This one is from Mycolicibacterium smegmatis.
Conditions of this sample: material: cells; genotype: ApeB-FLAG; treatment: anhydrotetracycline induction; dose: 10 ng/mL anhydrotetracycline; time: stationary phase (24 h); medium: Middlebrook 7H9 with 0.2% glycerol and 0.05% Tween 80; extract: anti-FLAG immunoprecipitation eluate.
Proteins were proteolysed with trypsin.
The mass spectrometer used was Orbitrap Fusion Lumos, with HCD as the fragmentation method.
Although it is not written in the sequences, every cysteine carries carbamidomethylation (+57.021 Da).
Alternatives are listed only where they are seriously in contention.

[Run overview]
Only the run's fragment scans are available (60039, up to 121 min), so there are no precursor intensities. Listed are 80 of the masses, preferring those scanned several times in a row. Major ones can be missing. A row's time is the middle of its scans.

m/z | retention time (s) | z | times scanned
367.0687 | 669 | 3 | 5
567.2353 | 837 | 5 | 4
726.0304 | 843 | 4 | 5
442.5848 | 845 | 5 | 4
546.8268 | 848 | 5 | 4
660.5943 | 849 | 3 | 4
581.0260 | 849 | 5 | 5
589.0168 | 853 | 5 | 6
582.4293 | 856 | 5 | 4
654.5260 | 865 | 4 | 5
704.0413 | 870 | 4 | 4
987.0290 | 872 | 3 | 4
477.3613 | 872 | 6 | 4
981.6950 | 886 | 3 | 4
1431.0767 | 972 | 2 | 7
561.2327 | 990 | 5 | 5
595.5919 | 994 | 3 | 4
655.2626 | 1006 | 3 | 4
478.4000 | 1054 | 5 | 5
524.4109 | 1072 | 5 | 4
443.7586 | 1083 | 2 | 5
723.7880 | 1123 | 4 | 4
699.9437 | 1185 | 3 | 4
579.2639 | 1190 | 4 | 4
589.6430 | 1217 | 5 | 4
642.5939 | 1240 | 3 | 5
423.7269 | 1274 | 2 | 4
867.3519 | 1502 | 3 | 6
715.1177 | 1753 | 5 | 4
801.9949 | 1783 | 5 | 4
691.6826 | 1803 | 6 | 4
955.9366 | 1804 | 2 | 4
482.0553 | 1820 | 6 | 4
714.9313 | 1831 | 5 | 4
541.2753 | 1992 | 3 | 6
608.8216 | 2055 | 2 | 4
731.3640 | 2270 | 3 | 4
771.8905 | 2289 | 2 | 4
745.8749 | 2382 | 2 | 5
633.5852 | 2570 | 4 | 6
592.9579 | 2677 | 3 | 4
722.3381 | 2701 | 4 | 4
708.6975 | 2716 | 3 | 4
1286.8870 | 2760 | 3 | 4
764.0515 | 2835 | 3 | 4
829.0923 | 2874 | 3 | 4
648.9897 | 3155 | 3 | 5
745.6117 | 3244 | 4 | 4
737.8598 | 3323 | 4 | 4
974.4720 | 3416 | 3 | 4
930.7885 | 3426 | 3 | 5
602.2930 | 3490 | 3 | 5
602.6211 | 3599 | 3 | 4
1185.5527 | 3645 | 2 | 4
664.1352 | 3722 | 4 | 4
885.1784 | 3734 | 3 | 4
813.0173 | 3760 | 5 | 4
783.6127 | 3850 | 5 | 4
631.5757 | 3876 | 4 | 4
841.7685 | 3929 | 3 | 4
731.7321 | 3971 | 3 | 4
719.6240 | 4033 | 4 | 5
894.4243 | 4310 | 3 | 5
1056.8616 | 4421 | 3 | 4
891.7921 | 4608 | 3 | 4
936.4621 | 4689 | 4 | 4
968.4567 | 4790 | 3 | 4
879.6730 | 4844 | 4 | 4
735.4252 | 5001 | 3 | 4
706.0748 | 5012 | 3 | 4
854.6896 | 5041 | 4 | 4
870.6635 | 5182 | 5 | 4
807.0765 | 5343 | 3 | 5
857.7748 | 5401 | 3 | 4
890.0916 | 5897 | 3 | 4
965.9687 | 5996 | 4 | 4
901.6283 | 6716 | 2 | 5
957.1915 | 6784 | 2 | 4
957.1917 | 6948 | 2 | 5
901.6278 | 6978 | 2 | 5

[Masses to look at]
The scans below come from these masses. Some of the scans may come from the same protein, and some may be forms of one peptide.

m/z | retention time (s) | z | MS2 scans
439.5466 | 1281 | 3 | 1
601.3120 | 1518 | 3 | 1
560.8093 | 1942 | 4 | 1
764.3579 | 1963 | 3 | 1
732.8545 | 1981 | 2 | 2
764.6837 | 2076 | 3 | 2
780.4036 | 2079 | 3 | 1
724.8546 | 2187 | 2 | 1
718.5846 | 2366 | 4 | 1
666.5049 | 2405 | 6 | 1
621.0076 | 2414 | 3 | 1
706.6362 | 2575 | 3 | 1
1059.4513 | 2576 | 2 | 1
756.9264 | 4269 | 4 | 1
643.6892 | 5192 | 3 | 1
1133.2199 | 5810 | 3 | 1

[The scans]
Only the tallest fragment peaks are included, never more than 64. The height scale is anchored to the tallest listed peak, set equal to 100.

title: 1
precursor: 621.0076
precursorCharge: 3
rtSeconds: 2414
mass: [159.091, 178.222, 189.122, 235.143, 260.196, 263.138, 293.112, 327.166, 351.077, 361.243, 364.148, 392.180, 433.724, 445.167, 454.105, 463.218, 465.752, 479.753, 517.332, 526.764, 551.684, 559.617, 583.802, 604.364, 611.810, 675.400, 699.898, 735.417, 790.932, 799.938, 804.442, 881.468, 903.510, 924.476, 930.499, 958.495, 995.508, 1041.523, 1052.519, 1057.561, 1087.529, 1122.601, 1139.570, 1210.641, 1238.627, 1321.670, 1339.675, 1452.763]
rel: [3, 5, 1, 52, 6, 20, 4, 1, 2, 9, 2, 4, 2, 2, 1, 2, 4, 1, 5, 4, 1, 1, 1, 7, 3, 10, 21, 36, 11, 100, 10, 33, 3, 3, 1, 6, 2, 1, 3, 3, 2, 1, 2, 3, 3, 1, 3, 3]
Top hit: VYEAPRELVEASGVTLK (confident, 99%)
Peak annotations: y15^2+ at 799.938, a2 at 235.143, y14^2+ at 735.417, y16^2+ at 881.468, y13^2+ at 699.898, b2 at 263.138, y15-18^2+ at 790.932, y8 at 804.442, y7 at 675.400, y3 at 361.243, y6 at 604.364, b8 at 958.495, y2 at 260.196, y5 at 517.332, b3 at 392.180, internal YE at 293.112, b9 at 1057.561, y9 at 903.510, internal YEA at 364.148, b4 at 463.218, b8^2+ at 479.753, a8 at 930.499

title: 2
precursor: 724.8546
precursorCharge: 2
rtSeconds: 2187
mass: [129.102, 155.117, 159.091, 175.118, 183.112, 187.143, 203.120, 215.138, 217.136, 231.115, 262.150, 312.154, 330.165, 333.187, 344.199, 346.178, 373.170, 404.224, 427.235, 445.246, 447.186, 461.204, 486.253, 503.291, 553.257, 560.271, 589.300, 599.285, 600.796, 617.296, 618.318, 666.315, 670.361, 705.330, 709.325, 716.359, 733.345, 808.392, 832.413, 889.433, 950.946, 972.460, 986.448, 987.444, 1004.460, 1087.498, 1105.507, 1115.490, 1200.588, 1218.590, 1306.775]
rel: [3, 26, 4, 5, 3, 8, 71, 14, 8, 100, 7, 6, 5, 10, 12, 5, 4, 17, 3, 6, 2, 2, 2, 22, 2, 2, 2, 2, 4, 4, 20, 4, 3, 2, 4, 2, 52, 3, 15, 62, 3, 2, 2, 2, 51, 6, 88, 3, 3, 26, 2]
Top hit: VMITDGVDDVAASR (confident, 99%)
Peak annotations: b2 at 231.115, y11 at 1105.507, a2 at 203.120, y9 at 889.433, y7 at 733.345, y10 at 1004.460, y12 at 1218.590, y5 at 503.291, y6 at 618.318, y4 at 404.224, y8 at 832.413, internal IT at 215.138, b3 at 344.199, y3 at 333.187, internal IT-28 at 187.143, y2 at 262.150, y11-18 at 1087.498, b4 at 445.246, internal ITD-18 at 312.154, internal MIT at 346.178, internal ITD at 330.165, y1 at 175.118, y12-18^2+ at 600.796, b6 at 617.296, y13-18^2+ at 666.315, internal TDGV at 373.170, y12-18 at 1200.588, b4-18 at 427.235, b5 at 560.271, y11^2+ at 553.257, b6-18 at 599.285, internal MITD at 461.204, y10-18 M+1 at 987.444, b7 at 716.359, a6 at 589.300, y10-18 at 986.448

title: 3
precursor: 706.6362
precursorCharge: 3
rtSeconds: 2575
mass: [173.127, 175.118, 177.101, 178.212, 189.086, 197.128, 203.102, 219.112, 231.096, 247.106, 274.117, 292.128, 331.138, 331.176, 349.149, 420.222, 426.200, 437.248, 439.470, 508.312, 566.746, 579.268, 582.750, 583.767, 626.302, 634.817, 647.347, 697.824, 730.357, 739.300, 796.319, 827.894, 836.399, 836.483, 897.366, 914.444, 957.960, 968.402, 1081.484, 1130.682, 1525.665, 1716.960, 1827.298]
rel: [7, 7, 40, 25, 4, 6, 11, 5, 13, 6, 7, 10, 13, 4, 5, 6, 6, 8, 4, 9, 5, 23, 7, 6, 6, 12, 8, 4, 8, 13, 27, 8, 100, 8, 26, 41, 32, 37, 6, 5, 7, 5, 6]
Top hit: TEEAMDTASTIATGCPFCR (fairly confident, 90%)
Peak annotations: y8 at 968.402, y6 at 796.319, y7 at 897.366, y4 at 579.268, y5 at 739.300, b2 at 231.096, a2 at 203.102, y1 at 175.118, y9 at 1081.484

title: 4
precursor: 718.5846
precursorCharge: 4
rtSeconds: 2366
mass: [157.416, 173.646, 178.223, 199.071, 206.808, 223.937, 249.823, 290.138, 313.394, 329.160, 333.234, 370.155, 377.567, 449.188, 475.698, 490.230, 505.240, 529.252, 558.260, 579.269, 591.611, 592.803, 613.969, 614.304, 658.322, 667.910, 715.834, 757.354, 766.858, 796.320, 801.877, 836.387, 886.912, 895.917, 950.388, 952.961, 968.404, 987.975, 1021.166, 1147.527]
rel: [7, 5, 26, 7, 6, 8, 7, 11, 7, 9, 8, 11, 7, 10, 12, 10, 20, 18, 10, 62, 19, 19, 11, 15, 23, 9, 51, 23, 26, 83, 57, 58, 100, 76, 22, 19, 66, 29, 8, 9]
Against scan 3, this peptide measures about 753.42 Da heavier. Recurring here: scan 3's y4, y6 and y8.
Top hit: RVNVERTEEAMDTASTIATGCPFCR (fairly confident, 90%)
Peak annotations: b16-18^2+ at 886.912, y6 at 796.320, b16^2+ at 895.917, y8 at 968.404, y4 at 579.269, b15-18^2+ at 836.387, b14^2+ at 801.877, b12^2+ at 715.834, b18^2+ at 987.975, b11^2+ at 658.322, b13-18^2+ at 757.354, y8-18 at 950.388, b10^2+ at 592.803, y8-18^2+ at 475.698, y5^2+ at 370.155, y4^2+ at 290.138, y7^2+ at 449.188

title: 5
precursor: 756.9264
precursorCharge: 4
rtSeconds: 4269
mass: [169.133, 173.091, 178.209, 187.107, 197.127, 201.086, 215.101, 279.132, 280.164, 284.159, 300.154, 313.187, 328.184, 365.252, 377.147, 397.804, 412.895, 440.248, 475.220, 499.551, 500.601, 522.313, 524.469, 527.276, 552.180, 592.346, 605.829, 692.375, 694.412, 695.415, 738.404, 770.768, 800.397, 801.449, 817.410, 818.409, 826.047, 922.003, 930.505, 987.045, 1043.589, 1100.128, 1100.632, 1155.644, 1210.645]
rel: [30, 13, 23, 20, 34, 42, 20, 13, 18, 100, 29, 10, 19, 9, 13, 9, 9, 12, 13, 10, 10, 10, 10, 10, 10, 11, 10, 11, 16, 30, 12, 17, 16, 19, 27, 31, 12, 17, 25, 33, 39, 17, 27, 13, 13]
Top hit: AEVLDVAQLLLNSLDTSKVTLPEKGTAAK (fairly confident, 90%)
Peak annotations: b2 at 201.086, y20^2+ at 1043.589, y19^2+ at 987.045, b3 at 300.154, y21^2+ M+1 at 1100.632, y18^2+ at 930.505, y4-17^2+ at 187.107, internal VLD at 328.184, y8 at 801.449, y21^2+ at 1100.128, a2 at 173.091, y22-17^2+ at 1155.644, internal AQL at 313.187

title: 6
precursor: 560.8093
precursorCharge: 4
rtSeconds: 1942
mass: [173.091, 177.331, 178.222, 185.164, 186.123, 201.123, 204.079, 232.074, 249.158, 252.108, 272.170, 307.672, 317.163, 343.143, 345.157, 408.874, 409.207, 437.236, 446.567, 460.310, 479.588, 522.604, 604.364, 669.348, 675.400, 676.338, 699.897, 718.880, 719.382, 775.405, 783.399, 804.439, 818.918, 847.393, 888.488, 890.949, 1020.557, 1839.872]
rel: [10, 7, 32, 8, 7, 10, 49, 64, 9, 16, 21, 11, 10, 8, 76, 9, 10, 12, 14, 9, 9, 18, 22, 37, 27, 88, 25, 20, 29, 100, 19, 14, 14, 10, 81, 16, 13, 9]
Relative to scan 1, the neutral mass is about 379.21 Da heavier. Shared peaks include that scan's y6, y7, y8 and y13^2+. Moved by the same mass, divided by the ion's charge: that scan's b8^2+ to 669.348 (b11^2+ here).
Top hit: HNKVYEAPRELVEASGVTLK (fairly confident, 90%)
Peak annotations: b11^2+ at 669.348, b12^2+ M+1 at 719.382, y7 at 675.400, y13^2+ at 699.897, y6 at 604.364, b12^2+ at 718.880, b13^2+ at 783.399, b13^3+ at 522.604, b2 at 252.108, b16^2+ at 890.949, y8 at 804.439, b11^3+ at 446.567, b14^2+ at 818.918, b10^3+ M+1 at 409.207, b12^3+ at 479.588, b10^3+ at 408.874, y4 at 460.310
Another precursor seems to contribute: CAIVFQEPR [z=2] - b2 at 232.074, y2 at 272.170, b3 at 345.157, y5 at 676.338, y6 at 775.405, y7 at 888.488

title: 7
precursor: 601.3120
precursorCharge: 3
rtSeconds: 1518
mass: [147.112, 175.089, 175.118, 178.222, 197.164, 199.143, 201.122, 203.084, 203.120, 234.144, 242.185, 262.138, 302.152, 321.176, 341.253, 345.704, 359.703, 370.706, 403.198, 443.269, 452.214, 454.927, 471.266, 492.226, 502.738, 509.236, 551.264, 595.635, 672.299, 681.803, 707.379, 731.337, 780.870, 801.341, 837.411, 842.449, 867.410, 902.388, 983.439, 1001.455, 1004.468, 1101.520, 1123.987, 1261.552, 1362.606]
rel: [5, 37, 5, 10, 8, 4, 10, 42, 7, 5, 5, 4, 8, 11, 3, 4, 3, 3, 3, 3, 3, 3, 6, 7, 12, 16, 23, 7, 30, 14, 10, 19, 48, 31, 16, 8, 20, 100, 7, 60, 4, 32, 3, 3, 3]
Top hit: KIVVTCPHCFNTIGR (confident, 99%)
Peak annotations: y13^2+ at 780.870, y9 at 1101.520, y9^2+ at 551.264, y7 at 867.410, y12^2+ at 731.337, y14^2+ at 837.411, y11^2+ at 681.803, y8^2+ at 502.738, y6 at 707.379, parent-17^3+ at 595.635, b2 at 242.185, y1 at 175.118, y8 at 1004.468, y11 at 1362.606, y10 at 1261.552, b3 at 341.253
Another precursor seems to contribute: AMVTEYGMSSK [z=2] - y1 at 147.112, b2 at 203.084, y2 at 234.144, b3 at 302.152, y3 at 321.176, b4 at 403.198, y4 at 452.214, y5 at 509.236, y6 at 672.299, y7 at 801.341, y8 at 902.388, y9 at 1001.455

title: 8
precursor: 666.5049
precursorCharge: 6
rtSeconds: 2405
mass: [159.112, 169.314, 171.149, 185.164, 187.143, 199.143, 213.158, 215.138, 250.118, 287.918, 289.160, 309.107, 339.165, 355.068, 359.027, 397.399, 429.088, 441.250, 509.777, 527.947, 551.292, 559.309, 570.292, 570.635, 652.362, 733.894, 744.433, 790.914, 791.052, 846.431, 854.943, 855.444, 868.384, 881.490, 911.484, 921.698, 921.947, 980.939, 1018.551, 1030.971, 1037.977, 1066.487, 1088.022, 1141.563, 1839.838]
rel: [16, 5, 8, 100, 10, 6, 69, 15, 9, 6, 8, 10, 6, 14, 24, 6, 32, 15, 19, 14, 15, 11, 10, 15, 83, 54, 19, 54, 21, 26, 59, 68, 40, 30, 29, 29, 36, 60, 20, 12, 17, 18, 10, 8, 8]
Top hit: IVVTCPHCFNTIGREYPQLGANYSVVHHTQLLNR (fairly confident, 90%)
Peak annotations: a2 at 185.164, y11^2+ at 652.362, b2 at 213.158, y15^2+ M+1 at 855.444, y15^2+ at 854.943, y12^2+ at 733.894, y13^2+ at 790.914, y7 at 881.490, y16^2+ at 911.484, y15-17^2+ at 846.431, y8 at 1018.551, y6 at 744.433, y8^2+ at 509.777, y14^3+ at 551.292, y7^2+ at 441.250, internal TI at 215.138, y9^2+ at 559.309, internal TI-28 at 187.143, internal VV-28 at 171.149, y2 at 289.160, internal VV at 199.143

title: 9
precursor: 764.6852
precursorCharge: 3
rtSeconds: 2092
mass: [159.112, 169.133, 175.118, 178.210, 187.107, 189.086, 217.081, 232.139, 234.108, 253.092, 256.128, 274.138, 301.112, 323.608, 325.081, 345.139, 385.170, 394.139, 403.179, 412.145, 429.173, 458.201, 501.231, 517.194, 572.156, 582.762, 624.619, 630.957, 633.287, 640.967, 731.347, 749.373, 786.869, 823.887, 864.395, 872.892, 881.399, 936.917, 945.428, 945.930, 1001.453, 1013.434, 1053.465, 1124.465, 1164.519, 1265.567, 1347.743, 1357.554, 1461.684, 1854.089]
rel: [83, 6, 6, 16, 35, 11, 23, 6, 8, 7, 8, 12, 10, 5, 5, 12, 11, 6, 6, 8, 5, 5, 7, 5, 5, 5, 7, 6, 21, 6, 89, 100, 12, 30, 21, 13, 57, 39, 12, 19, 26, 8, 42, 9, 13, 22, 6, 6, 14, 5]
Top hit: SVSEQN(deam)GQPVTYHDPCFLGR (confident, 99%)
Peak annotations: y6 at 749.373, y12^2+ at 731.347, a2 at 159.112, y15^2+ at 881.399, y18^2+ at 1053.465, y16-17^2+ at 936.917, b2 at 187.107, y14^2+ at 823.887, y8 at 1001.453, internal SE at 217.081, y10 at 1265.567, y7 at 864.395, y10^2+ at 633.287, y16^2+ M+1 at 945.930, y12 at 1461.684, y15-17^2+ at 872.892, y9 at 1164.519, internal SEQ at 345.139, y16^2+ at 945.428, b3 at 274.138, y13-17^2+ at 786.869, b4-18 at 385.170, internal SE-28 at 189.086, internal QN(deam)G at 301.112, b3-18 at 256.128, internal HD at 253.092, y8^2+ at 501.231, b4 at 403.179, y2 at 232.139, y1 at 175.118, y9^2+ at 582.762, internal QN(deam)GQ at 429.173

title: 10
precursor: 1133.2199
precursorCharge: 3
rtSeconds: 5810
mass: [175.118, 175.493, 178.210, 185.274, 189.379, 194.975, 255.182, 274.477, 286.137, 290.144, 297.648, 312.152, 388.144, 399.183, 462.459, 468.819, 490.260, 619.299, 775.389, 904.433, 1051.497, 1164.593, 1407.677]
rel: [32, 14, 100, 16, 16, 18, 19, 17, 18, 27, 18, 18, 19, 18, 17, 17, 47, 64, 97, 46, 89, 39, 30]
Top hit: SGNEFLFQQLAAQNVETINELFEGVETVDR (fairly confident, 90%)
Peak annotations: y7 at 775.389, y5 at 619.299, y4 at 490.260, y8 at 904.433, y10 at 1164.593, y1 at 175.118, y12 at 1407.677, y2 at 290.144, b4 at 388.144, internal EGV at 286.137

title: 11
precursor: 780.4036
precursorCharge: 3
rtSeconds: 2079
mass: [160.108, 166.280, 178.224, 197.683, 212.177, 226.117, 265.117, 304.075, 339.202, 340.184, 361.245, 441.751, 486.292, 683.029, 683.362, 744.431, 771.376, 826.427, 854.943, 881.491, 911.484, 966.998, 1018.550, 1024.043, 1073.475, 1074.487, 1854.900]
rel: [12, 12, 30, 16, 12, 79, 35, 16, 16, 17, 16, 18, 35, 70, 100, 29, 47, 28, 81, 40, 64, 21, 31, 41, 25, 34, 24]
Relative to scan 8, the neutral mass is about 1654.80 Da lighter. The peaks in common include that scan's y6, y7, y8, y15^2+ and y16^2+.
Top hit: EYPQLGANYSVVHHTQLLNR (fairly confident, 90%)
Peak annotations: y18^3+ M+1 at 683.362, y15^2+ at 854.943, y18^3+ at 683.029, y16^2+ at 911.484, y18^2+ at 1024.043, y7 at 881.491, a2 at 265.117, y8 at 1018.550, y6 at 744.431, y14^2+ at 826.427, y17-17^2+ at 966.998, internal PQL at 339.202

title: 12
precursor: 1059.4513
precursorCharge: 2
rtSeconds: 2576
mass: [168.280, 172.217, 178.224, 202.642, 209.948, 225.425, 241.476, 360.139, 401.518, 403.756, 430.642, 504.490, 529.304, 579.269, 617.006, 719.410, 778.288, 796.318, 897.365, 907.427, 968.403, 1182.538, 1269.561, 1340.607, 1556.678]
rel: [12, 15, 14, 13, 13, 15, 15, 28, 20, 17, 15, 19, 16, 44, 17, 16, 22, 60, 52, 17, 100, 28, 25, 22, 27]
Same neutral mass as scan 3, in a different charge state and at about the same time. Shared peaks include scan 3's y4, y6, y7 and y8.
Top hit: TEEAMDTASTIATGCPFCR (confident, 99%)
Peak annotations: y8 at 968.403, y6 at 796.318, y7 at 897.365, y4 at 579.269, y10 at 1182.538, b3 at 360.139, y14 at 1556.678, y11 at 1269.561, y12 at 1340.607, b7 at 778.288

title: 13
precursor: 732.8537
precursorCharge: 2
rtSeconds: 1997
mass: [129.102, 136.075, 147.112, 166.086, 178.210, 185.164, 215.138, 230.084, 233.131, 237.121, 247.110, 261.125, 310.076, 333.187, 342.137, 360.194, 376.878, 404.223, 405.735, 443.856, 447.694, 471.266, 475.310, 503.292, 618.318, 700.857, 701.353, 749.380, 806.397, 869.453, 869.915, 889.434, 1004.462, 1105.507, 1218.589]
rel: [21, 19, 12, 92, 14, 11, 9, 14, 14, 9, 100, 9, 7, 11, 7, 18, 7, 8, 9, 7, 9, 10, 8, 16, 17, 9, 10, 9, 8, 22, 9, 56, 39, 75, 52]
Relative to scan 2, this peptide measures about 16.00 Da heavier. Recurring here: that scan's y3, y4, y5, y6, y9, y10, y11 and y12. Moved by the same mass: that scan's b2 to 247.110, b3 to 360.194.
Top hit: VM(ox)ITDGVDDVAASR (confident, 99%)
Peak annotations: b2 at 247.110, y11 at 1105.507, y9 at 889.434, y12 at 1218.589, y10 at 1004.462, b3 at 360.194, y6 at 618.318, y5 at 503.292, internal M(ox)I-28 at 233.131, y3 at 333.187, internal IT at 215.138, internal M(ox)I at 261.125, y4 at 404.223

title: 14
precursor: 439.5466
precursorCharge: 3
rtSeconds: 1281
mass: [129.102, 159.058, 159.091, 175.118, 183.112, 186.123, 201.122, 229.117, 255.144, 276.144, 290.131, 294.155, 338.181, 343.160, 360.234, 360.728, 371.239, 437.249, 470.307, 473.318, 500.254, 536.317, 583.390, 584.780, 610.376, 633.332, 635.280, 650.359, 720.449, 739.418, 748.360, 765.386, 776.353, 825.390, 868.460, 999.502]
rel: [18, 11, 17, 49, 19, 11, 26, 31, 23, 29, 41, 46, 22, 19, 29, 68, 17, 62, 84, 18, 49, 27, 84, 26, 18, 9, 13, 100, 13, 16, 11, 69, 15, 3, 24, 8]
Top hit: MWMEEHIGKR (confident, 99%)
Peak annotations: y1 at 175.118, y8^2+ at 500.254, a2 at 290.131, y3 at 360.234, y9-17^2+ at 584.780, y7 at 868.460, y4 at 473.318, y5 at 610.376, imm W at 159.091, y6 at 739.418, y8 at 999.502
Another precursor seems to contribute: GVHIVVPR [z=2] - b3 at 294.155, y3 at 371.239, y4 at 470.307, y5 at 583.390, y6 at 720.449

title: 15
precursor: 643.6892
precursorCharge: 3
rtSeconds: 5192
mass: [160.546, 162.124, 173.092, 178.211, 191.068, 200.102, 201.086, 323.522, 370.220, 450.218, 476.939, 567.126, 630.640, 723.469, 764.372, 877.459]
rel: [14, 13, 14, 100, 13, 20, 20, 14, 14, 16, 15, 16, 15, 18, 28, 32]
Top hit: AEVLDVAQLLLNSLDTSK (tentative, 60%); something else (tentative, 40%)
Peak annotations: y8 at 877.459, y7 at 764.372, b2 at 201.086, y4 at 450.218, a2 at 173.092

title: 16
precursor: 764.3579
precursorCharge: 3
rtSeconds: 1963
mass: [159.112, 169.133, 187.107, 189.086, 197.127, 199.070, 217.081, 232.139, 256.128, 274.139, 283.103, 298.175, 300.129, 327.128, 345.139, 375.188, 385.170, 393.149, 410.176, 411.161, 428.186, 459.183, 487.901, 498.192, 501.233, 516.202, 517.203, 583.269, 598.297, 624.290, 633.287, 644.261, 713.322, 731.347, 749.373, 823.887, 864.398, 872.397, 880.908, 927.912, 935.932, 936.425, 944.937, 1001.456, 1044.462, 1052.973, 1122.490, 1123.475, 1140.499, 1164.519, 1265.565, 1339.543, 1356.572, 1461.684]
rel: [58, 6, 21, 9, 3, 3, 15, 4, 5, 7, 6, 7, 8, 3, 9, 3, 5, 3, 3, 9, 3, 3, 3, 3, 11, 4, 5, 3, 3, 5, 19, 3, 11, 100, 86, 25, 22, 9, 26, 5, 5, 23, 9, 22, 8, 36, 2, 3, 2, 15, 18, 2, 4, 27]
Compared with scan 9, the neutral mass is about 0.98 Da lighter. Recurring here: that scan's y8, y8^2+, y9, y10, y10^2+, y12, y12^2+ and y14^2+. Moved by the same mass, divided by the ion's charge: scan 9's y15^2+ to 880.908, y16^2+ to 944.937, y18^2+ to 1052.973.
Top hit: SVSEQNGQPVTYHDPCFLGR (confident, 99%)
Peak annotations: y12^2+ at 731.347, y6 at 749.373, a2 at 159.112, y18^2+ at 1052.973, y12 at 1461.684, y15^2+ at 880.908, y14^2+ at 823.887, y16-17^2+ at 936.425, y8 at 1001.456, y7 at 864.398, b2 at 187.107, y10^2+ at 633.287, y10 at 1265.565, y9 at 1164.519, internal SE at 217.081, internal PVTYHD at 713.322, y8^2+ at 501.233, y15-17^2+ at 872.397, y16^2+ at 944.937, internal SEQ at 345.139, internal SE-28 at 189.086, internal QNG at 300.129, y18-17^2+ at 1044.462, b3 at 274.139, internal PVT at 298.175, internal PV-28 at 169.133, internal TYHD at 517.203, b3-18 at 256.128, b4-18 at 385.170, y16-18^2+ at 935.932, y2 at 232.139, internal QNGQ at 428.186, internal SEQ-18 at 327.128, internal SE-18 at 199.070, internal PVTYH at 598.297, internal SEQN at 459.183, internal PV at 197.127, y6^2+ at 375.188

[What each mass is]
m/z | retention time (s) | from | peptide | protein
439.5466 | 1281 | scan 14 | MWMEEHIGKR | Iron-sulfur-binding reductase (I7FE09)
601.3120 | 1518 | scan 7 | KIVVTCPHCFNTIGR | Iron-sulfur-binding reductase (I7FE09)
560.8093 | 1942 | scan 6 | HNKVYEAPRELVEASGVTLK | Iron-sulfur-binding reductase (I7FE09)
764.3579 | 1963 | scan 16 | SVSEQNGQPVTYHDPCFLGR | Iron-sulfur-binding reductase (I7FE09)
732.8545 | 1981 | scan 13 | VM(ox)ITDGVDDVAASR | Iron-sulfur-binding reductase (I7FE09)
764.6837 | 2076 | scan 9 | SVSEQN(deam)GQPVTYHDPCFLGR | Iron-sulfur-binding reductase (I7FE09)
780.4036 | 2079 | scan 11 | EYPQLGANYSVVHHTQLLNR | Iron-sulfur-binding reductase (I7FE09)
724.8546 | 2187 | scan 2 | VMITDGVDDVAASR | Iron-sulfur-binding reductase (I7FE09)
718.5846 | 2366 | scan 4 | RVNVERTEEAMDTASTIATGCPFCR | Iron-sulfur-binding reductase (I7FE09)
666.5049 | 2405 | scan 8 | IVVTCPHCFNTIGREYPQLGANYSVVHHTQLLNR | Iron-sulfur-binding reductase (I7FE09)
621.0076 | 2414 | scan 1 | VYEAPRELVEASGVTLK | Iron-sulfur-binding reductase (I7FE09)
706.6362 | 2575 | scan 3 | TEEAMDTASTIATGCPFCR | Iron-sulfur-binding reductase (I7FE09)
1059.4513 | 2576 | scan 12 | TEEAMDTASTIATGCPFCR | Iron-sulfur-binding reductase (I7FE09)
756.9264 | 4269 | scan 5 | AEVLDVAQLLLNSLDTSKVTLPEKGTAAK | Iron-sulfur-binding reductase (I7FE09)
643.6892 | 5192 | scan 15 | AEVLDVAQLLLNSLDTSK (uncertain) | Iron-sulfur-binding reductase (I7FE09), if the peptide is right
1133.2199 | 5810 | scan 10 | SGNEFLFQQLAAQNVETINELFEGVETVDR | Iron-sulfur-binding reductase (I7FE09)

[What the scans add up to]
- Scans 1, 2, 3, 4, 5, 6, 7, 8, 9, 10, 11, 12, 13, 14 and 16: 12 peptides of Iron-sulfur-binding reductase (MSMEI_0673, I7FE09). These scans cover residues 546-610, 622-661, 680-727 and 732-760 of its 1042 residues. Scan 15 may belong here too.